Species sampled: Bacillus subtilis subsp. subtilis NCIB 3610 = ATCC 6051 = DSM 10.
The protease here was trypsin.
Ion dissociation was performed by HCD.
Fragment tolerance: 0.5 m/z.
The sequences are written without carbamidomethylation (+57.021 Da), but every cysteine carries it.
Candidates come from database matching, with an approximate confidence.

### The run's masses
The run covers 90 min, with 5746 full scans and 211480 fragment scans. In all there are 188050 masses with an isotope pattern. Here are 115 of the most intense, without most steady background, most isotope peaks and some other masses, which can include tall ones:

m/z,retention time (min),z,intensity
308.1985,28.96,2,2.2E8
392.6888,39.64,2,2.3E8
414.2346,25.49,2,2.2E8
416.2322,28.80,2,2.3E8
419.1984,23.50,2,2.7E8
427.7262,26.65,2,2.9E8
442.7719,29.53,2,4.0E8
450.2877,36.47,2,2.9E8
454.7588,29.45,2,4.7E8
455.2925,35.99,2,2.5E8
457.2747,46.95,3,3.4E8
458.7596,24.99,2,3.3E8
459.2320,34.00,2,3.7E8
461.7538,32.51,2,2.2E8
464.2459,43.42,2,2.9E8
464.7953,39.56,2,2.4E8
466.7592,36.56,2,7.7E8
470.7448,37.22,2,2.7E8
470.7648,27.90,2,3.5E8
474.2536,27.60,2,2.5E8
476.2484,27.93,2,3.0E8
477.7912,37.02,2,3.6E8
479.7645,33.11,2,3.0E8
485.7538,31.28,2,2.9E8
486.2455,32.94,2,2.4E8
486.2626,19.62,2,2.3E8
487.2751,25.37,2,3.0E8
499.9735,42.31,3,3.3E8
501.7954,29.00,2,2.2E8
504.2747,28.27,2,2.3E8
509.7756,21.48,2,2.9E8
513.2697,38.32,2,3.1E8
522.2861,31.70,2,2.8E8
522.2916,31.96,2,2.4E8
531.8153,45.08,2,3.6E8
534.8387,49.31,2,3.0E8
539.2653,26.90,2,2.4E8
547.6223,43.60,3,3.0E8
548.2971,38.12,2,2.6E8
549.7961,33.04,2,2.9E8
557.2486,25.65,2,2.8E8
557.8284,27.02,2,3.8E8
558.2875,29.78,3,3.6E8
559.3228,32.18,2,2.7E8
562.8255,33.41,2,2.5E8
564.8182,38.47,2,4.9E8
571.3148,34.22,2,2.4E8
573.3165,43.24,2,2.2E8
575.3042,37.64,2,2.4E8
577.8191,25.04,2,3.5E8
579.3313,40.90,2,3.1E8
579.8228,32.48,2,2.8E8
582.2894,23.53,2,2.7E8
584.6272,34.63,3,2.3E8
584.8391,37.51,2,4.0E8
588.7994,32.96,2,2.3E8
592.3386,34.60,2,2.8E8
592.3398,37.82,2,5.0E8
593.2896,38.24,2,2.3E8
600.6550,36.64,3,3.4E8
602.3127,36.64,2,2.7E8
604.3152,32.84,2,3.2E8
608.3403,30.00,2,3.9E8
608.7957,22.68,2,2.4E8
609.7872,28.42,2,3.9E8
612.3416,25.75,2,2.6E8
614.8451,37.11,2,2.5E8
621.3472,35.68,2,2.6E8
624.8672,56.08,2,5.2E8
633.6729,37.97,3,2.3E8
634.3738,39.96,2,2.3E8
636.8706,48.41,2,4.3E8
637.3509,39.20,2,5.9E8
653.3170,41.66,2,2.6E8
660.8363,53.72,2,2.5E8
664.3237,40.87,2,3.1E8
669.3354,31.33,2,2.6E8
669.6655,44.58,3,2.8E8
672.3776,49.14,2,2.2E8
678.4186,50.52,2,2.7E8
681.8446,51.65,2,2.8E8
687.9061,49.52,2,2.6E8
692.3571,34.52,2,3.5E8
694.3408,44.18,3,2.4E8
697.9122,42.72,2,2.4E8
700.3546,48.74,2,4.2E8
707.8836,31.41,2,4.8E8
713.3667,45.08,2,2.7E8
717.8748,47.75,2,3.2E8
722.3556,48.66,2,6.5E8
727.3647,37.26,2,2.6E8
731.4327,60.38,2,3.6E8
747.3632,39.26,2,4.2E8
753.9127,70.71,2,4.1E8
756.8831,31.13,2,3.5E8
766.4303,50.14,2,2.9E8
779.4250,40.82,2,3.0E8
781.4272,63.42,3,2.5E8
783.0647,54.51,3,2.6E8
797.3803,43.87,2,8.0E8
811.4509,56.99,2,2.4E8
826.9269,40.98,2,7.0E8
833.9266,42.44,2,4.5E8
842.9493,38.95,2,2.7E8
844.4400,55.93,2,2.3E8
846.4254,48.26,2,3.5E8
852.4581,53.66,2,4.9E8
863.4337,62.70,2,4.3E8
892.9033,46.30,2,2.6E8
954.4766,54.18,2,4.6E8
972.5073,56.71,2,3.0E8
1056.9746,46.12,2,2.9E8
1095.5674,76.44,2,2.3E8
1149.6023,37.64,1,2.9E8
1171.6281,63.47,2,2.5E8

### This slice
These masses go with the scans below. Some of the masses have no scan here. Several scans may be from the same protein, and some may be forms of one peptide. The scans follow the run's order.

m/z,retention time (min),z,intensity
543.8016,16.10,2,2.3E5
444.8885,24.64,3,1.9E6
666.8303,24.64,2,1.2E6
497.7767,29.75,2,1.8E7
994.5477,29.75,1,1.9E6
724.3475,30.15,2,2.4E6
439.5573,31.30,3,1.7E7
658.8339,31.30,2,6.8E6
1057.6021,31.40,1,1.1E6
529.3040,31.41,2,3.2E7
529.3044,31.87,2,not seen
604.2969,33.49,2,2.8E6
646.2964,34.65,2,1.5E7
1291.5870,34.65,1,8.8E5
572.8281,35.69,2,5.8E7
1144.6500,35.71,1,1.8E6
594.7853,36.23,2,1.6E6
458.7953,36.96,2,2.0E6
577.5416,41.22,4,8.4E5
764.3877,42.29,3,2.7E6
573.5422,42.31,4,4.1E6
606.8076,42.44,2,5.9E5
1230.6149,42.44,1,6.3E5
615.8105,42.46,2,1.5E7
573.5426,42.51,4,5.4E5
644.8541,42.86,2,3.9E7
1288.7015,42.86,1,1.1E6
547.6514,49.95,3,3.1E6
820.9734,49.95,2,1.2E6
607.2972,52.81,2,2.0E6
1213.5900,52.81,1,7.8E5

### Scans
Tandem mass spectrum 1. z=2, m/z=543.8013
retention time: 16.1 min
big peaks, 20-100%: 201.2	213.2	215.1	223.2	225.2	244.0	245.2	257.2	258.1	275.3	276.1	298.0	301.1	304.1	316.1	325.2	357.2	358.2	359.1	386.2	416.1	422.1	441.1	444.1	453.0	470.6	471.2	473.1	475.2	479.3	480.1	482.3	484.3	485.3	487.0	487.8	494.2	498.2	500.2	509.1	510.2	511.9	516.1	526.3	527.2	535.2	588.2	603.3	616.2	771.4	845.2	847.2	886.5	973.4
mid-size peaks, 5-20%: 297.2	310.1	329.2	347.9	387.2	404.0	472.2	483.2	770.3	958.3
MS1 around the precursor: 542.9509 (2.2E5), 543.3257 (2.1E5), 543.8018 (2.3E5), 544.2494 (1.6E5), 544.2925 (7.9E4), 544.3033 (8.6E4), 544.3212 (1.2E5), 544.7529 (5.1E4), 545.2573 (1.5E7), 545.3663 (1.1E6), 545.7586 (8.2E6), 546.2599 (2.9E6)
Fragment matches: 201.2 is b2+ | 257.2 is y2-H2O+ | 258.1 is y2-NH3+ | 275.3 is y2+ | 298.0 is b3-H2O+ | 316.1 is b3+ | 357.2 is y3-NH3+ or b6++ | 386.2 is y6++ | 471.2 is y4+ | 472.2 is y4+ isotope | 479.3 is b4+ | 616.2 is b5+ | 771.4 is y6+ | 886.5 is y7+ | 973.4 is y8+
Peptide call: LSDYHPVKK
Certainty: 99%
Source protein: ESX secretion system protein YukD (yukD, P71071)

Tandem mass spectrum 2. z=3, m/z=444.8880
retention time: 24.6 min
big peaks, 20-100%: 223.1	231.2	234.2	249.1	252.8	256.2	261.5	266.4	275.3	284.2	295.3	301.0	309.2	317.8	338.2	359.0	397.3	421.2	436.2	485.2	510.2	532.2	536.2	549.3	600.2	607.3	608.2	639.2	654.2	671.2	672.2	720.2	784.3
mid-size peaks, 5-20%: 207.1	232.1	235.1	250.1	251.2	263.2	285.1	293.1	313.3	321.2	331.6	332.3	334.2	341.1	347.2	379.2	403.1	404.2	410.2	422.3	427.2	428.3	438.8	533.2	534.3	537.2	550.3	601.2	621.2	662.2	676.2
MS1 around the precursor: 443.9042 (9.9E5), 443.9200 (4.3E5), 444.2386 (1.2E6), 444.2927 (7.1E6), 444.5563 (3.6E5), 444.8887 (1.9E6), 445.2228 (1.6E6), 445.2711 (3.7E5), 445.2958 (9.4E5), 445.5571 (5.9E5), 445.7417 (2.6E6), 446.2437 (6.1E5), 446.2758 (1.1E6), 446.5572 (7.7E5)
Fragment matches: 275.3 is b4++ | 331.6 is b5++ | 338.2 is y2+ | 485.2 is y3+ | 532.2 is b4-NH3+ | 534.3 is y8++ | 549.3 is b4+ | 550.3 is b4+ isotope | 600.2 is y4+ | 601.2 is y4+ isotope | 662.2 is b5+ | 671.2 is y5+ | 672.2 is y5+ isotope | 784.3 is y6+
Peptide call: KHPWLADM[Oxidation]YR
Certainty: 98%
Source protein: S-alkylcysteine N-acetyltransferase (snaA, O34350)

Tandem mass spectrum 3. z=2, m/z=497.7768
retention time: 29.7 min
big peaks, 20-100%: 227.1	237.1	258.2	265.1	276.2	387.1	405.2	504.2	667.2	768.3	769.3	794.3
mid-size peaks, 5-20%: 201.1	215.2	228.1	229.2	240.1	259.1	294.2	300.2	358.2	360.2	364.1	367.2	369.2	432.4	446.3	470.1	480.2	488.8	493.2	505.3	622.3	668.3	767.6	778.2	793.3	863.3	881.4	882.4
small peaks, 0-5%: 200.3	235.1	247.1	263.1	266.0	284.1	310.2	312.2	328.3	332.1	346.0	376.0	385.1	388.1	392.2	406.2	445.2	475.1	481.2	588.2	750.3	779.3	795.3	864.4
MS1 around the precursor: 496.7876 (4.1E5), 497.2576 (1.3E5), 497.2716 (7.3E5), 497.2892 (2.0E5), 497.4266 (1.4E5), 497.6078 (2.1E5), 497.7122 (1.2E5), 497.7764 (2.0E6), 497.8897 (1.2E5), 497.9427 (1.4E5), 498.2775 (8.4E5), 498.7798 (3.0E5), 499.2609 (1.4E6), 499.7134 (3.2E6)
Fragment matches: 227.1 is b2+ | 258.2 is y2-H2O+ | 276.2 is y2+ | 300.2 is a3+ | 310.2 is b3-H2O+ | 328.3 is b3+ | 387.1 is y3-H2O+ | 405.2 is y3+ | 406.2 is y3+ isotope | 432.4 is y7-H2O++ | 488.8 is prec-H2O++ | 504.2 is y4+ | 505.3 is y4+ isotope | 667.2 is y5+ | 668.3 is y5+ isotope | 750.3 is y6-H2O+ | 768.3 is y6+ | 769.3 is y6+ isotope | 863.3 is y7-H2O+ | 881.4 is y7+ | 882.4 is y7+ isotope
Peptide call: LLTYVEEK
Certainty: 99%
Source protein: S-alkylcysteine N-acetyltransferase (snaA, O34350)

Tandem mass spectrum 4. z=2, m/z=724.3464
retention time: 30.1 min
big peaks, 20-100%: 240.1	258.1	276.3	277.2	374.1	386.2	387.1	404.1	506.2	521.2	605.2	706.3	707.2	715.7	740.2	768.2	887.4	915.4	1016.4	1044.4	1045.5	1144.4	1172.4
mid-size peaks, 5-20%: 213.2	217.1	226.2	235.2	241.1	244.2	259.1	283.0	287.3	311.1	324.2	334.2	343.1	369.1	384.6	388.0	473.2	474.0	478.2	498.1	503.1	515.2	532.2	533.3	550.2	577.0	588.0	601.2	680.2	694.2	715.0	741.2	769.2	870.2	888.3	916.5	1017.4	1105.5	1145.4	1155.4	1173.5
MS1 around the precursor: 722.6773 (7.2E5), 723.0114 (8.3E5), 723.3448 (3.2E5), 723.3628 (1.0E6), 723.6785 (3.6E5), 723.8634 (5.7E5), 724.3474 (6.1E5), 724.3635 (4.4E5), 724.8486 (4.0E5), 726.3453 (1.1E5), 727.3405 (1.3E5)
Fragment matches: 276.3 is y2+ | 404.1 is y3+ | 478.2 is a4+ | 506.2 is b4+ | 515.2 is y4-H2O+ | 533.3 is y4+ | 605.2 is b5+ | 680.2 is y5+ | 768.2 is b6+ | 769.2 is b6+ isotope | 915.4 is b7+ | 916.5 is b7+ isotope | 1044.4 is b8+ | 1045.5 is b8+ isotope | 1155.4 is b9-NH3+ | 1172.4 is b9+ | 1173.5 is b9+ isotope
Peptide call: RGYEVYFEQEK
Certainty: 98%
Source protein: S-alkylcysteine N-acetyltransferase (snaA, O34350)

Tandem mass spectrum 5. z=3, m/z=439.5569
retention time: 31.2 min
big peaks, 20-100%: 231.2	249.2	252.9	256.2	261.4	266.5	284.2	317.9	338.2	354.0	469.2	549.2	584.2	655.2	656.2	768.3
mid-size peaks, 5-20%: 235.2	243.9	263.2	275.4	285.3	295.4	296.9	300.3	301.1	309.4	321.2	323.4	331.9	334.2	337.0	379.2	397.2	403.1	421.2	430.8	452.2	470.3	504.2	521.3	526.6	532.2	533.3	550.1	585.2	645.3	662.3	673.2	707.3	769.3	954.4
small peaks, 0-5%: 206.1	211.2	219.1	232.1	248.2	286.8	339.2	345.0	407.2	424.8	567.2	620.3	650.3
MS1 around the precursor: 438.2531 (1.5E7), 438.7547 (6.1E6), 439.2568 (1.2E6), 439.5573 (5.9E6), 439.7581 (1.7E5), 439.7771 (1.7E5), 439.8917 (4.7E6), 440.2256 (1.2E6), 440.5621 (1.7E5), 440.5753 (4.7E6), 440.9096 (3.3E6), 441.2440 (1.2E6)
Against scan 2, the neutral mass is about 15.99 Da lighter. The peaks in common include scan 2's b4+, b4++, b5+, b5++ and y2+. Shifted by that mass: that scan's y3+ to 469.2, y4+ to 584.2, y5+ to 655.2, y6+ to 768.3.
Fragment matches: 235.2 is y3++ | 275.4 is b4++ | 321.2 is y2-NH3+ or b8-H2O+++ | 331.9 is b5++ | 338.2 is y2+ | 424.8 is b7++ | 452.2 is y3-NH3+ | 469.2 is y3+ | 470.3 is y3+ isotope | 521.3 is a4+ | 532.2 is b4-NH3+ | 549.2 is b4+ | 550.1 is b4+ isotope | 567.2 is y4-NH3+ | 584.2 is y4+ | 585.2 is y4+ isotope | 645.3 is b5-NH3+ | 655.2 is y5+ | 656.2 is y5+ isotope | 662.3 is b5+ | 768.3 is y6+ | 769.3 is y6+ isotope | 954.4 is y7+
Peptide call: KHPWLADMYR
Certainty: 99%
Source protein: S-alkylcysteine N-acetyltransferase (snaA, O34350)

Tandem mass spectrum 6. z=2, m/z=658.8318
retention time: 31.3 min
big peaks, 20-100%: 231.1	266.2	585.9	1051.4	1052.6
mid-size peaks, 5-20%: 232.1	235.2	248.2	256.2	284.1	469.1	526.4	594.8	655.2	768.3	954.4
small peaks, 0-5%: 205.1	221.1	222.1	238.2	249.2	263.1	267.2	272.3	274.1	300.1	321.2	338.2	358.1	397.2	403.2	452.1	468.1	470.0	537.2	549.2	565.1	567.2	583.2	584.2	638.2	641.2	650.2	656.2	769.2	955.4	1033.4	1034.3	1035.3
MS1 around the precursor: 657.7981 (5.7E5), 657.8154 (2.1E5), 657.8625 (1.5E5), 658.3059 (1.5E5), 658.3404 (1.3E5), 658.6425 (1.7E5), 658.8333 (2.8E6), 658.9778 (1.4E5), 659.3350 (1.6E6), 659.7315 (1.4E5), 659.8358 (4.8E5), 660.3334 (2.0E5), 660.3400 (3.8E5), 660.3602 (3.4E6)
The same neutral mass as scan 5, in a different charge state and at about the same time. Recurring here: that scan's y3+, y4+, y5+, y6+ and y7+.
Fragment matches: 248.2 is b2-H2O+ | 266.2 is b2+ | 321.2 is y2-NH3+ | 469.1 is y3+ | 470.0 is y3+ isotope | 526.4 is y8++ | 584.2 is y4+ | 585.9 is y9-H2O++ | 594.8 is y9++ | 655.2 is y5+ | 656.2 is y5+ isotope | 768.3 is y6+ | 769.2 is y6+ isotope | 954.4 is y7+ | 955.4 is y7+ isotope | 1034.3 is y8-NH3+ | 1035.3 is y8-NH3+ isotope | 1051.4 is y8+ | 1052.6 is y8+ isotope
Peptide call: KHPWLADMYR
Certainty: 99%
Source protein: S-alkylcysteine N-acetyltransferase (snaA, O34350)

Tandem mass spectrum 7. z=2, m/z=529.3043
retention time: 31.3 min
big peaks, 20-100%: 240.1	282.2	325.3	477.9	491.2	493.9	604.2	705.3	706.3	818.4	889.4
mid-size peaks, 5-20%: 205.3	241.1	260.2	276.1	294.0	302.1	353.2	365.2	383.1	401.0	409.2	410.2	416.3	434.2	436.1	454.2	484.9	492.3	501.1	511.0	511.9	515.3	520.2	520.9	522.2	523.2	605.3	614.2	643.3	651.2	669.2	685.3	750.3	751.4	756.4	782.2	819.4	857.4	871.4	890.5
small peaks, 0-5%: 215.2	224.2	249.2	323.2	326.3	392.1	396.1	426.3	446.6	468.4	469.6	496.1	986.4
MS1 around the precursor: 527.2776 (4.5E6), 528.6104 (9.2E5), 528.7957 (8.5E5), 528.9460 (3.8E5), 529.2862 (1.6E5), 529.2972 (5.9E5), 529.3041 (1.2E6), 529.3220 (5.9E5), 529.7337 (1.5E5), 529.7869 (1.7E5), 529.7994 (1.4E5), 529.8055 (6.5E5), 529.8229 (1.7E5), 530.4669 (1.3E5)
Fragment matches: 240.1 is b3+ | 353.2 is b4+ | 426.3 is a5+ | 434.2 is y4+ | 436.1 is b5-H2O+ | 454.2 is b5+ | 484.9 is y10-H2O++ | 491.2 is y5+ | 492.3 is y5+ isotope | 493.9 is y10++ | 520.2 is prec-H2O++ | 604.2 is y6+ | 605.3 is y6+ isotope | 705.3 is y7+ | 706.3 is y7+ isotope | 818.4 is y8+ | 819.4 is y8+ isotope | 871.4 is y9-H2O+ | 889.4 is y9+ | 890.5 is y9+ isotope | 986.4 is y10+
Peptide call: APALTLGTSAR
Certainty: 99%
Source protein: S-alkylcysteine N-acetyltransferase (snaA, O34350)

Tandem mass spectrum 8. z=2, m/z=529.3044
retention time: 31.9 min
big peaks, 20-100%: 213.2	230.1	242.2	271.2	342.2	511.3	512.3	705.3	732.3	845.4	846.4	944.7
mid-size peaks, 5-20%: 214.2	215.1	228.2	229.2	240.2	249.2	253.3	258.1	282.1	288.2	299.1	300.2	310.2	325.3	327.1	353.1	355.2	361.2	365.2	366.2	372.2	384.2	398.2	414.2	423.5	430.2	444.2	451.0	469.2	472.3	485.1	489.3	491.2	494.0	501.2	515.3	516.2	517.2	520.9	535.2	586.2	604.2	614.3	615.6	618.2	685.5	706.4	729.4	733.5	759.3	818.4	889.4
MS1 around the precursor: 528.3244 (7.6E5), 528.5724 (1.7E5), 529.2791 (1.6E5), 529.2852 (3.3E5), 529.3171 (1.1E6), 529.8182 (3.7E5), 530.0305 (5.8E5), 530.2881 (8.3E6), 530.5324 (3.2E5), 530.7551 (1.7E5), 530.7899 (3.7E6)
Same precursor as scan 7. The peaks in common include that scan's b3+, b4+, y5+, y6+, y7+, y8+ and y9+.
Fragment matches: 240.2 is b3+ | 353.1 is b4+ | 491.2 is y5+ | 586.2 is y6-H2O+ | 604.2 is y6+ | 705.3 is y7+ | 706.4 is y7+ isotope | 818.4 is y8+ | 889.4 is y9+
Peptide call: APALTLGTSAR
Certainty: 90%
Source protein: S-alkylcysteine N-acetyltransferase (snaA, O34350)

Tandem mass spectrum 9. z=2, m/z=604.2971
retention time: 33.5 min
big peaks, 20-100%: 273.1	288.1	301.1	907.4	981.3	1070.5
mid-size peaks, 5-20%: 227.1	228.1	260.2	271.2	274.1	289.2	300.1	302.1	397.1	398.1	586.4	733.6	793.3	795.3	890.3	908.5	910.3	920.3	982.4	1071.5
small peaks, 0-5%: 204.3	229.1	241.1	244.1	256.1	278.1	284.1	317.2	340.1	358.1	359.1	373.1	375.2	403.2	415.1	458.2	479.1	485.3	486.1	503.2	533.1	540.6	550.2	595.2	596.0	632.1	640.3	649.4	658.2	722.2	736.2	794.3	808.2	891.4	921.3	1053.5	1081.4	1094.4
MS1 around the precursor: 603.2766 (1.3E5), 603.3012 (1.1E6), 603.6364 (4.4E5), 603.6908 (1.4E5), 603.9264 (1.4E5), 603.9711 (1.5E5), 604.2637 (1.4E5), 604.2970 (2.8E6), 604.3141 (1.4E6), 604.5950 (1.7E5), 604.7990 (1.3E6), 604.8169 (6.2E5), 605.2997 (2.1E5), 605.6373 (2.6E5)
Fragment matches: 273.1 is a2+ | 288.1 is y2+ | 301.1 is b2+ | 397.1 is b3-H2O+ | 403.2 is y3+ | 415.1 is b3+ | 550.2 is y4+ | 640.3 is b6-H2O+ | 649.4 is y5+ | 658.2 is b6+ | 793.3 is y7+ | 794.3 is y7+ isotope | 907.4 is y8+ | 908.5 is y8+ isotope | 920.3 is b8+ | 921.3 is b8+ isotope | 1053.5 is y9-NH3+ | 1070.5 is y9+ | 1071.5 is y9+ isotope
Peptide call: HYNGSVFDLR
Certainty: 99%
Source protein: ESX secretion system protein YukD (yukD, P71071)

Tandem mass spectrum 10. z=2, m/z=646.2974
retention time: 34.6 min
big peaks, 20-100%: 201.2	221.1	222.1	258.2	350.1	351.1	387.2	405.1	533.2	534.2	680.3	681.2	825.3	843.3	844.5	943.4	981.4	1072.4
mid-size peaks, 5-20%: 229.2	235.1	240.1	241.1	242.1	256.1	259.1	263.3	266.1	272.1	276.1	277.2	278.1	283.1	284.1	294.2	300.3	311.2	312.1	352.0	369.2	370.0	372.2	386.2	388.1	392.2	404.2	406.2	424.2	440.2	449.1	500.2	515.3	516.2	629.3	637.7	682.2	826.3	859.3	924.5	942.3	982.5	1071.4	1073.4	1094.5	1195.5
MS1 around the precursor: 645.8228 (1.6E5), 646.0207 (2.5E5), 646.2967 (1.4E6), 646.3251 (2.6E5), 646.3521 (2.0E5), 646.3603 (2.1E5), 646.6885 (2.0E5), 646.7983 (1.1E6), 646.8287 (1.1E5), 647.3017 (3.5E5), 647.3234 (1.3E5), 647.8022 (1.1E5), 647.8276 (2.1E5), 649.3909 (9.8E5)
Compared with scan 4, the neutral mass is about 156.10 Da lighter. Recurring here: scan 4's y2+, y3+, y4+ and y5+. Moved by the same mass: scan 4's b4+ to 350.1 (b3+ here), b5+ to 449.1 (b4+ here).
Fragment matches: 221.1 is b2+ | 276.1 is y2+ | 350.1 is b3+ | 386.2 is y3-H2O+ | 387.2 is y3-NH3+ | 404.2 is y3+ | 449.1 is b4+ | 516.2 is y4-NH3+ | 533.2 is y4+ | 680.3 is y5+ | 843.3 is y6+ | 924.5 is y7-H2O+ | 942.3 is y7+ | 1071.4 is y8+
Peptide call: GYEVYFEQEK
Certainty: 99%
Source protein: S-alkylcysteine N-acetyltransferase (snaA, O34350)

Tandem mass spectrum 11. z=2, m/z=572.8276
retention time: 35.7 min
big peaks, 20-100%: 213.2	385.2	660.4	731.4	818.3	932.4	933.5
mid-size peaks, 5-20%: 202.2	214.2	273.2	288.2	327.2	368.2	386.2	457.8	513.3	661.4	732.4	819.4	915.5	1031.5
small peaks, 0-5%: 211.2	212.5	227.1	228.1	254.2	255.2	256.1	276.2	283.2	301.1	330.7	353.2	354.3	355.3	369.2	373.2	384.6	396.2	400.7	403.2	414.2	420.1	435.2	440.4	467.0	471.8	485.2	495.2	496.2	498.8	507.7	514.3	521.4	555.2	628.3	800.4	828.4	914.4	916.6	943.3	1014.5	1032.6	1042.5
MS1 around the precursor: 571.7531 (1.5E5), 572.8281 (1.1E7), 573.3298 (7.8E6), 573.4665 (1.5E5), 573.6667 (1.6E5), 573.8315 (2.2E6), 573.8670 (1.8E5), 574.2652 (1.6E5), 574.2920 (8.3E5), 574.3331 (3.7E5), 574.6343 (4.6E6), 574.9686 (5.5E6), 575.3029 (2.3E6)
Fragment matches: 213.2 is b2+ | 288.2 is y2+ | 327.2 is b3+ | 368.2 is y3-NH3+ | 369.2 is y3-NH3+ isotope | 385.2 is y3+ | 396.2 is b4-H2O+ | 414.2 is b4+ | 457.8 is y8-H2O++ | 485.2 is b5+ | 495.2 is y4-H2O+ | 496.2 is y4-NH3+ | 513.3 is y4+ | 514.3 is y4+ isotope | 660.4 is y5+ | 661.4 is y5+ isotope | 731.4 is y6+ | 818.3 is y7+ | 819.4 is y7+ isotope | 914.4 is y8-H2O+ | 915.5 is y8-NH3+ | 916.6 is y8-NH3+ isotope | 932.4 is y8+ | 933.5 is y8+ isotope | 1014.5 is y9-NH3+ | 1031.5 is y9+ | 1032.6 is y9+ isotope
Peptide call: LVNSAFQPIR
Certainty: 99%
Source protein: S-alkylcysteine N-acetyltransferase (snaA, O34350)

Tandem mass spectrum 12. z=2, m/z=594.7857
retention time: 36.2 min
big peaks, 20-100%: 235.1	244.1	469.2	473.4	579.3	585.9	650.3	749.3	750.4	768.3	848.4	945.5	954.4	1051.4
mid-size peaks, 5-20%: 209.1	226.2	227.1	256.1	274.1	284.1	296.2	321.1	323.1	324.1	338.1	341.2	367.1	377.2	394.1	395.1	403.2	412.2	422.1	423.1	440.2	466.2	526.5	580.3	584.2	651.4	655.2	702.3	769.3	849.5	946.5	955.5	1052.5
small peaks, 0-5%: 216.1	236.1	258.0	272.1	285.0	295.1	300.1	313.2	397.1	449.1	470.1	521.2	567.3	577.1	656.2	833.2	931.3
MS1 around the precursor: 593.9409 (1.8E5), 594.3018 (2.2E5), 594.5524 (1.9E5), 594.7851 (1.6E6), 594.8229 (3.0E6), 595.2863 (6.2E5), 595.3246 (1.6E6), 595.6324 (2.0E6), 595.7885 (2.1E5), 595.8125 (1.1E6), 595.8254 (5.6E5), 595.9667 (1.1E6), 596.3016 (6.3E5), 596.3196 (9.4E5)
Against scan 5, this peptide measures about 128.09 Da lighter. Shared peaks include that scan's y2+, y3+, y4+, y5+, y6+ and y7+.
Fragment matches: 235.1 is b2+ | 321.1 is y2-NH3+ | 338.1 is y2+ | 403.2 is b3-H2O+ | 469.2 is y3+ | 470.1 is y3+ isotope | 526.5 is y8++ | 584.2 is y4+ | 585.9 is prec-H2O++ | 655.2 is y5+ | 656.2 is y5+ isotope | 702.3 is b6-H2O+ | 768.3 is y6+ | 769.3 is y6+ isotope | 954.4 is y7+ | 955.5 is y7+ isotope | 1051.4 is y8+ | 1052.5 is y8+ isotope
Peptide call: HPWLADMYR
Certainty: 99%
Source protein: S-alkylcysteine N-acetyltransferase (snaA, O34350)

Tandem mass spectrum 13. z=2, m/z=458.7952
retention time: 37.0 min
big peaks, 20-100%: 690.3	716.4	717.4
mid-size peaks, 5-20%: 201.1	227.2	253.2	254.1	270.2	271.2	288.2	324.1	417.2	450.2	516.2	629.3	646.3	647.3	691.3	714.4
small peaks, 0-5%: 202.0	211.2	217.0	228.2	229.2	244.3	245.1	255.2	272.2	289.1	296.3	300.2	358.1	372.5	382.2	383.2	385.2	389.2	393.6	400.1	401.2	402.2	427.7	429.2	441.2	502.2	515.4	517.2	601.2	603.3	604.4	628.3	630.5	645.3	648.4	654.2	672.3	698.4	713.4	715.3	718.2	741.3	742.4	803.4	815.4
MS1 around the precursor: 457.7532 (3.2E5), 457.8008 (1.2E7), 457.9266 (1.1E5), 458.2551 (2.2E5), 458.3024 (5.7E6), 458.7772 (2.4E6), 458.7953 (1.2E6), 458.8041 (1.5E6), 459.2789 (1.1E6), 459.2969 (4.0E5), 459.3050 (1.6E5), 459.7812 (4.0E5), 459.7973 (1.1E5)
Fragment matches: 227.2 is b2+ | 270.2 is y2-H2O+ | 288.2 is y2+ | 389.2 is y3+ | 402.2 is y7++ | 502.2 is y4+ | 603.3 is y5+ | 604.4 is y5+ isotope | 629.3 is b6+ | 630.5 is b6+ isotope | 690.3 is y6+ | 691.3 is y6+ isotope | 714.4 is a7+ | 742.4 is b7+ | 803.4 is y7+
Peptide call: LISTITIR
Certainty: 99%
Source protein: S-alkylcysteine N-acetyltransferase (snaA, O34350)

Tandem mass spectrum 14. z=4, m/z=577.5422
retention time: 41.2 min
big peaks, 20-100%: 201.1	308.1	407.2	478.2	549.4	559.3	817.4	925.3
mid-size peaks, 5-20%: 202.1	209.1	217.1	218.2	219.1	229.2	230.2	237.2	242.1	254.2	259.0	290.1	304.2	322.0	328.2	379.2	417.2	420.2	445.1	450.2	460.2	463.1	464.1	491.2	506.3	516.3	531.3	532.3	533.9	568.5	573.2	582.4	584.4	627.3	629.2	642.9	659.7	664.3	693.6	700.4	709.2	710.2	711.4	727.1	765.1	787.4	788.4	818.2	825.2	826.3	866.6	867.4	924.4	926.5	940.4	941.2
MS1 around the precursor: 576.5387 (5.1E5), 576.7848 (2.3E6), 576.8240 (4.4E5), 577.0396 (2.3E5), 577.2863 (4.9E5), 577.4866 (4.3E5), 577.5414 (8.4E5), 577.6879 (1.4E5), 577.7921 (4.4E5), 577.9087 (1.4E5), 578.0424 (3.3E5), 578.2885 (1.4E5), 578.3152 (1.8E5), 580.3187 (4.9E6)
Fragment matches: 209.1 is y3++ | 304.2 is y2+ | 417.2 is y3+ | 516.3 is y4+ | 531.3 is y9++ | 559.3 is b10++ | 700.4 is y6+ | 709.2 is y12++ | 787.4 is y7+ | 788.4 is y7+ isotope | 817.4 is y14++ | 867.4 is y15++ | 924.4 is y8+ | 940.4 is y16++
Peptide call: ADIQM[Oxidation]VSENIEHHSAIVLER
Certainty: 99%
Source protein: S-alkylcysteine N-acetyltransferase (snaA, O34350)

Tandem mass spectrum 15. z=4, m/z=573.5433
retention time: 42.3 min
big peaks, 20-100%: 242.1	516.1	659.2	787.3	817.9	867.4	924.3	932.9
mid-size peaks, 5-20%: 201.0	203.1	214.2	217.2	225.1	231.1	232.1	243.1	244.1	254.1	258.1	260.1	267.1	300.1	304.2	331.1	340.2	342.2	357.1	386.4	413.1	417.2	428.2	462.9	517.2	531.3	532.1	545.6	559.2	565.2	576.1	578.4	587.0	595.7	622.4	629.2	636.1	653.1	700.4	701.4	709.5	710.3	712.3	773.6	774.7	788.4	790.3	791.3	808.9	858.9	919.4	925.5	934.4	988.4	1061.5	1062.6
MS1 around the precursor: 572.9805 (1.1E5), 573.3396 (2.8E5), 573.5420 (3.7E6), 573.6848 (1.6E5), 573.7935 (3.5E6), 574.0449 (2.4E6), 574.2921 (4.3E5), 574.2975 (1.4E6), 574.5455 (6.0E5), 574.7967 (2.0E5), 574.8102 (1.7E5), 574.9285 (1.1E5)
Against scan 14, the neutral mass is about 16.00 Da lighter. The peaks in common include that scan's y2+, y3+, y4+, y6+, y7+, y8+, y12++ and y15++.
Fragment matches: 300.1 is b3+ | 304.2 is y2+ | 417.2 is y3+ | 428.2 is b4+ | 462.9 is y8++ | 516.1 is y4+ | 517.2 is y4+ isotope | 559.2 is b5+ | 578.4 is y15+++ | 595.7 is y10++ | 629.2 is y5+ | 700.4 is y6+ | 701.4 is y6+ isotope | 709.5 is y12++ | 787.3 is y7+ | 788.4 is y7+ isotope | 817.9 is y14++ | 867.4 is y15++ | 924.3 is y8+ | 932.9 is y16++ | 988.4 is b9+ | 1061.5 is y9+ | 1062.6 is y9+ isotope
Peptide call: ADIQMVSENIEHHSAIVLER
Certainty: 99%
Source protein: S-alkylcysteine N-acetyltransferase (snaA, O34350)

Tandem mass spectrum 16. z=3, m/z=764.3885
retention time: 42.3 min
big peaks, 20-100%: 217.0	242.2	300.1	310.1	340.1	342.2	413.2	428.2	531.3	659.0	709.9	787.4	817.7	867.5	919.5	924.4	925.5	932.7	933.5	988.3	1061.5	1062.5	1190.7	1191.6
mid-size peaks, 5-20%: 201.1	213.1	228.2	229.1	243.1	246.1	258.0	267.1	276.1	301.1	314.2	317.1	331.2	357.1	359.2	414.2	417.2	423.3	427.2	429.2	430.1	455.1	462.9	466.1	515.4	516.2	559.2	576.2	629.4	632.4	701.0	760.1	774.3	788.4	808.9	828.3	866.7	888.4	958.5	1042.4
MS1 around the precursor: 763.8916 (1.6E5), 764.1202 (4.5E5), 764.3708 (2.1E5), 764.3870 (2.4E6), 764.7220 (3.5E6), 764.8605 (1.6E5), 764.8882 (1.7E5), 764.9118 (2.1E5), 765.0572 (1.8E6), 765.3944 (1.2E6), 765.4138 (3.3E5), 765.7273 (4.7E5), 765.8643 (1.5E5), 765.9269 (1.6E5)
The same neutral mass as scan 15, at another charge and at about the same time. The peaks in common include scan 15's y5+, y7+, y8+, y8++, y9+, y12++, y14++ and y16++.
Fragment matches: 300.1 is b3+ | 417.2 is y3+ | 428.2 is b4+ | 462.9 is y8++ | 516.2 is y4+ | 559.2 is b5+ | 629.4 is y5+ | 709.9 is y12++ | 774.3 is y13++ | 787.4 is y7+ | 788.4 is y7+ isotope | 817.7 is y14++ | 888.4 is b16++ | 924.4 is y8+ | 925.5 is y8+ isotope | 932.7 is y16++ | 988.3 is b9+ | 1061.5 is y9+ | 1062.5 is y9+ isotope | 1190.7 is y10+
Peptide call: ADIQMVSENIEHHSAIVLER
Certainty: 99%
Source protein: S-alkylcysteine N-acetyltransferase (snaA, O34350)

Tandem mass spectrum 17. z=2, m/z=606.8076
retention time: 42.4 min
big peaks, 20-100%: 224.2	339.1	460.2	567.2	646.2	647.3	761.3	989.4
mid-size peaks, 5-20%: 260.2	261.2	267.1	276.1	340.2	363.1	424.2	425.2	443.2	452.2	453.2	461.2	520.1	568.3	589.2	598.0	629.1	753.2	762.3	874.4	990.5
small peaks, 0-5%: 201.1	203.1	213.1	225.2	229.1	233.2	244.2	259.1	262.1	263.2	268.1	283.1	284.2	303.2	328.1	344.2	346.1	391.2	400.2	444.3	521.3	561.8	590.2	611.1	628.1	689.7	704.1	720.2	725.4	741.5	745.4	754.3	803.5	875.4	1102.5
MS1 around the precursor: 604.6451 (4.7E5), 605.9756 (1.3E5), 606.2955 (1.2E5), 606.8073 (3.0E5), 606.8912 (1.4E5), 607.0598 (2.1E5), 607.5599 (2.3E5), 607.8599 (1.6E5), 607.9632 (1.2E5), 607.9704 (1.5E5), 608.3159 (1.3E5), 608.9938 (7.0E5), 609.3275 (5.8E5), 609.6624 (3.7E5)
Fragment matches: nothing assigned
Peptide call: unidentified

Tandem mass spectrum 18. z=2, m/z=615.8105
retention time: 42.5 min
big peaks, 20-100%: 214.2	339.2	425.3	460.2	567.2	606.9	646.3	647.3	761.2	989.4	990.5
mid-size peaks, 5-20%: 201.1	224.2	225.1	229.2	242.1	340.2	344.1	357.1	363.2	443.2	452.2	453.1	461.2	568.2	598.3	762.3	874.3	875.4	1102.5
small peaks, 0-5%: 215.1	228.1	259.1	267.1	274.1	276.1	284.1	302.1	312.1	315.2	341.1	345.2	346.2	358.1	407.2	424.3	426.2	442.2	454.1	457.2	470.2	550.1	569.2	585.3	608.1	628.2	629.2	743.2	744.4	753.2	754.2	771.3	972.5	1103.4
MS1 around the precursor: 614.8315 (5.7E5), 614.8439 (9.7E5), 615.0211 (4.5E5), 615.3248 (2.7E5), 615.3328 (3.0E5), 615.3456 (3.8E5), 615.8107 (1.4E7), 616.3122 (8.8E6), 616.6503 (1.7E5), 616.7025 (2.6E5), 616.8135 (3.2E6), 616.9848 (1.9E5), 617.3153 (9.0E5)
Fragment matches: 214.2 is a2+ | 224.2 is b2-H2O+ | 242.1 is b2+ | 259.1 is y2-NH3+ | 276.1 is y2+ | 339.2 is b3-H2O+ | 357.1 is b3+ | 358.1 is b3+ isotope | 363.2 is y3+ | 443.2 is y4-NH3+ | 452.2 is b4-H2O+ | 453.1 is b4-NH3+ | 454.1 is b4-NH3+ isotope | 460.2 is y4+ | 461.2 is y4+ isotope | 470.2 is b4+ | 567.2 is b5-H2O+ | 585.3 is b5+ | 606.9 is prec-H2O++ | 628.2 is y5-H2O+ | 629.2 is y5-NH3+ | 646.3 is y5+ | 647.3 is y5+ isotope | 753.2 is b6-H2O+ | 754.2 is b6-NH3+ | 761.2 is y6+ | 762.3 is y6+ isotope | 771.3 is b6+ | 874.3 is y7+ | 875.4 is y7+ isotope | 989.4 is y8+ | 990.5 is y8+ isotope | 1102.5 is y9+ | 1103.4 is y9+ isotope
Peptide call: QLDIDWPSTR
Certainty: 99%
Source protein: S-alkylcysteine N-acetyltransferase (snaA, O34350)

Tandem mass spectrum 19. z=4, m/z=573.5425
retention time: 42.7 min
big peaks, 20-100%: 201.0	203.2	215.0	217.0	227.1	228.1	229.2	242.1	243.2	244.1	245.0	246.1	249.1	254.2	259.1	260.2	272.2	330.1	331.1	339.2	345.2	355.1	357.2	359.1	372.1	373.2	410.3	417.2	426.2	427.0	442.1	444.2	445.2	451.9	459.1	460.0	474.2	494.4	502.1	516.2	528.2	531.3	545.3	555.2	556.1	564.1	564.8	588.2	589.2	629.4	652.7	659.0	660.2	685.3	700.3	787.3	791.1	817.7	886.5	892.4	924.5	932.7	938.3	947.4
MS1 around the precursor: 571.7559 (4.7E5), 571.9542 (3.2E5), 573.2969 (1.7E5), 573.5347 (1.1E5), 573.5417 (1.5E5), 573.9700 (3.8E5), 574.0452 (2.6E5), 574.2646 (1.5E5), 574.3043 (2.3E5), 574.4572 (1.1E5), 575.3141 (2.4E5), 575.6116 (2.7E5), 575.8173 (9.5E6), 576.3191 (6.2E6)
Same neutral mass as scan 16, at another charge and at about the same time. Recurring here: scan 16's y3+, y4+, y5+, y7+, y8+, y14++ and y16++.
Fragment matches: 272.2 is a3+ | 417.2 is y3+ | 516.2 is y4+ | 545.3 is y14+++ | 555.2 is b15+++ | 629.4 is y5+ | 652.7 is y11++ | 787.3 is y7+ | 817.7 is y14++ | 924.5 is y8+ | 932.7 is y16++ | 938.3 is b17++
Peptide call: ADIQMVSENIEHHSAIVLER
Certainty: 99%
Source protein: S-alkylcysteine N-acetyltransferase (snaA, O34350)

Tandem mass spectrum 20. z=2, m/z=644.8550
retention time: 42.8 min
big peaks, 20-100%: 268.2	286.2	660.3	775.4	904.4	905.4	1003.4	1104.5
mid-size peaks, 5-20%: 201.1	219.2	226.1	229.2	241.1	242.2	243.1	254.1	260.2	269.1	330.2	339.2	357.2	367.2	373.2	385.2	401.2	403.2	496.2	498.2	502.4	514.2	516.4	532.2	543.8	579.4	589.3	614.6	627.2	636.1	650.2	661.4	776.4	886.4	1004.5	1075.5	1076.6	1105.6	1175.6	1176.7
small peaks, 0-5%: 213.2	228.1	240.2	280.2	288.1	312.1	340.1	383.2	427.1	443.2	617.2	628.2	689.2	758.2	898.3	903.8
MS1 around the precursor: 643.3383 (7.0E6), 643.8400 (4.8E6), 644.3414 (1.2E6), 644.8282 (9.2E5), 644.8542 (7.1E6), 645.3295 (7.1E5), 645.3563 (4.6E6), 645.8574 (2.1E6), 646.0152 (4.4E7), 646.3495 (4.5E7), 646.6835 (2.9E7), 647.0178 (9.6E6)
Fragment matches: 242.2 is y2-H2O+ | 260.2 is y2+ | 268.2 is b3-H2O+ | 286.2 is b3+ | 357.2 is a4+ | 367.2 is b4-H2O+ | 373.2 is y3+ | 385.2 is b4+ | 496.2 is b5-H2O+ | 502.4 is y9++ or y4+ | 514.2 is b5+ | 579.4 is y11-H2O++ | 589.3 is y5+ | 636.1 is prec-H2O++ | 660.3 is y6+ | 661.4 is y6+ isotope | 775.4 is y7+ | 776.4 is y7+ isotope | 886.4 is y8-H2O+ | 898.3 is b9-H2O+ | 904.4 is y8+ | 905.4 is y8+ isotope | 1003.4 is y9+ | 1004.5 is y9+ isotope | 1104.5 is y10+ | 1105.6 is y10+ isotope | 1175.6 is y11+ | 1176.7 is y11+ isotope
Peptide call: LATVEDASELLK
Certainty: 99%
Source protein: S-alkylcysteine N-acetyltransferase (snaA, O34350)

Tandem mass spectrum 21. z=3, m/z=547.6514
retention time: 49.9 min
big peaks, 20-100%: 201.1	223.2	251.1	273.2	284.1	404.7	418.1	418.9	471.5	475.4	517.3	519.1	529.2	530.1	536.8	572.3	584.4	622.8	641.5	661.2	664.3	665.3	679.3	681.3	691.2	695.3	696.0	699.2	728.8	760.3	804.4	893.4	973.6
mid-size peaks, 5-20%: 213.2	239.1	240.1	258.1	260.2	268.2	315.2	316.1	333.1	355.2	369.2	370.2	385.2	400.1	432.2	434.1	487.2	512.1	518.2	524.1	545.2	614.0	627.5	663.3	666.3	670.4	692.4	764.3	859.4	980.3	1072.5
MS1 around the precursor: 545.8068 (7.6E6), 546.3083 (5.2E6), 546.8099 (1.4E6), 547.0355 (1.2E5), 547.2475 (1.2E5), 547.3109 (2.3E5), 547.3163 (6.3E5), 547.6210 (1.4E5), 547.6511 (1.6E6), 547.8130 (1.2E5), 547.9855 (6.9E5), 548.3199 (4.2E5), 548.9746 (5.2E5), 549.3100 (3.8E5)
Fragment matches: 284.1 is b3+ | 487.2 is y8++ | 524.1 is y4+ | 536.8 is y9++ | 572.3 is y10++ | 622.8 is y11++ | 661.2 is y5+ | 679.3 is y12++ | 728.8 is y13++ | 760.3 is y6+ | 764.3 is y14++ or b8-H2O+ | 859.4 is y7+ | 973.6 is y8+ | 1072.5 is y9+
Peptide call: LAVLTAVNVVHDYVK
Certainty: 99%
Source protein: Cell division protein ZapA (zapA, P94542)

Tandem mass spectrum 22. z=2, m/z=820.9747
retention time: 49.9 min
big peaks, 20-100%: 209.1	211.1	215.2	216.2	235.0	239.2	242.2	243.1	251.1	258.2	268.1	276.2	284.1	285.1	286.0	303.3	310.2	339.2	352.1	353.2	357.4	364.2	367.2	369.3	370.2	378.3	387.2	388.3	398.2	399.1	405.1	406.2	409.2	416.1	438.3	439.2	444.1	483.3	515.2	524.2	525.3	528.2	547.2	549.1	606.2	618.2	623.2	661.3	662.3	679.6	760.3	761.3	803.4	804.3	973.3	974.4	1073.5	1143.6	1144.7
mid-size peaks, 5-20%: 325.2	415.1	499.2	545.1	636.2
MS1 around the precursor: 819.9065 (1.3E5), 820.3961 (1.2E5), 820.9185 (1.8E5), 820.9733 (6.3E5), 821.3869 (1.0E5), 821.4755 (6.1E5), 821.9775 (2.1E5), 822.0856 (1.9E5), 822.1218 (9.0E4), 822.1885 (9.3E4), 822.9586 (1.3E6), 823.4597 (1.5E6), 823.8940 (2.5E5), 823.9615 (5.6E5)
Same neutral mass as scan 21, in a different charge state and at about the same time. Recurring here: scan 21's b3+, y4+, y5+, y6+, y8+ and y12++.
Fragment matches: 284.1 is b3+ | 409.2 is y3+ | 524.2 is y4+ | 661.3 is y5+ | 679.6 is y12++ | 760.3 is y6+ | 973.3 is y8+ | 1143.6 is y10+
Peptide call: LAVLTAVNVVHDYVK
Certainty: 80%
Source protein: Cell division protein ZapA (zapA, P94542), if the peptide is right

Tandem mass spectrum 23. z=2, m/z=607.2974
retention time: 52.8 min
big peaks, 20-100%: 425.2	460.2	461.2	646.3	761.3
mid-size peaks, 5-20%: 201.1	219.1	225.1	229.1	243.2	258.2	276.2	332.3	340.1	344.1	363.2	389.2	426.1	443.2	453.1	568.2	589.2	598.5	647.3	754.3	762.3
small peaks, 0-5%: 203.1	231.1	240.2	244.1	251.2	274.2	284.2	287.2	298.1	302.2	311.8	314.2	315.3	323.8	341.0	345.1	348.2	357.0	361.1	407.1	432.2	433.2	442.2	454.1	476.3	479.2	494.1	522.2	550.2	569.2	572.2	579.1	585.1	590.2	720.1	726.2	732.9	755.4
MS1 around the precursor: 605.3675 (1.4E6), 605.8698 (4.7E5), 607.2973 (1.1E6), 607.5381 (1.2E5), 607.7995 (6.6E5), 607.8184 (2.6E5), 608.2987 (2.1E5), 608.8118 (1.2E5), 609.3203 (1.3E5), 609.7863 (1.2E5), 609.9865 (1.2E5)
Against scan 18, this peptide measures about 17.03 Da lighter. The peaks in common include that scan's y2+, y3+, y4+, y5+ and y6+. Shifted by that mass: that scan's b2+ to 225.1, b3+ to 340.1, b4+ to 453.1, b5+ to 568.2, b6+ to 754.3.
Fragment matches: 225.1 is b2+ | 258.2 is y2-H2O+ | 276.2 is y2+ | 340.1 is b3+ | 363.2 is y3+ | 425.2 is a4+ | 442.2 is y4-H2O+ | 443.2 is y4-NH3+ | 453.1 is b4+ | 454.1 is b4+ isotope | 460.2 is y4+ | 461.2 is y4+ isotope | 550.2 is b5-H2O+ | 568.2 is b5+ | 569.2 is b5+ isotope | 646.3 is y5+ | 647.3 is y5+ isotope | 754.3 is b6+ | 755.4 is b6+ isotope | 761.3 is y6+ | 762.3 is y6+ isotope
Peptide call: [Gln->pyro-Glu]-QLDIDWPSTR
Certainty: 99%
Source protein: S-alkylcysteine N-acetyltransferase (snaA, O34350)

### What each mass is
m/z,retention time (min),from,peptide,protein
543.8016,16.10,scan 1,LSDYHPVKK,yukD
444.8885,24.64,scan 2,KHPWLADM[Oxidation]YR,snaA
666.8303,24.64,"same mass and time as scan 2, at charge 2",KHPWLADM[Oxidation]YR,snaA
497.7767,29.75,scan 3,LLTYVEEK,snaA
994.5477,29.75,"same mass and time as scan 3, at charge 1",LLTYVEEK,snaA
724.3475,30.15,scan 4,RGYEVYFEQEK,snaA
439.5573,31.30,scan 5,KHPWLADMYR,snaA
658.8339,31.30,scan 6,KHPWLADMYR,snaA
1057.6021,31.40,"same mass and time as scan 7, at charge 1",APALTLGTSAR,snaA
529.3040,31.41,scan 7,APALTLGTSAR,snaA
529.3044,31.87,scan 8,APALTLGTSAR,snaA
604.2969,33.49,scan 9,HYNGSVFDLR,yukD
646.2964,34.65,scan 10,GYEVYFEQEK,snaA
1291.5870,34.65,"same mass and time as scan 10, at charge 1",GYEVYFEQEK,snaA
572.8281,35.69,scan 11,LVNSAFQPIR,snaA
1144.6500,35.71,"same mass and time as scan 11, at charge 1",LVNSAFQPIR,snaA
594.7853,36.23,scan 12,HPWLADMYR,snaA
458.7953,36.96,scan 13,LISTITIR,snaA
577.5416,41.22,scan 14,ADIQM[Oxidation]VSENIEHHSAIVLER,snaA
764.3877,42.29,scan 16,ADIQMVSENIEHHSAIVLER,snaA
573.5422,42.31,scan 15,ADIQMVSENIEHHSAIVLER,snaA
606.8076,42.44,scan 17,unassigned,-
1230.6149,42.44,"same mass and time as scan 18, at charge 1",QLDIDWPSTR,snaA
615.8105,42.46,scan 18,QLDIDWPSTR,snaA
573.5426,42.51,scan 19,ADIQMVSENIEHHSAIVLER,snaA
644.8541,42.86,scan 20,LATVEDASELLK,snaA
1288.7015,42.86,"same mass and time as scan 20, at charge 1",LATVEDASELLK,snaA
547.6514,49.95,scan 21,LAVLTAVNVVHDYVK,zapA
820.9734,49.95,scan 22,LAVLTAVNVVHDYVK (uncertain),"zapA, if the peptide is right"
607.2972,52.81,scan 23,[Gln->pyro-Glu]-QLDIDWPSTR,snaA
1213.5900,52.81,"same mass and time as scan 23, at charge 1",[Gln->pyro-Glu]-QLDIDWPSTR,snaA

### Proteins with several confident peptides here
- Scans 1 and 9: 2 peptides of ESX secretion system protein YukD (yukD, P71071). These scans cover residues 11-29 of its 79 residues.
- Scans 2, 3, 4, 5, 6, 7, 8, 10, 11, 12, 13, 14, 15, 16, 18, 19, 20 and 23: 11 peptides of S-alkylcysteine N-acetyltransferase (snaA, O34350). These scans cover residues 8-59, 63-70, 103-110, 118-138 and 140-150 of its 178 residues.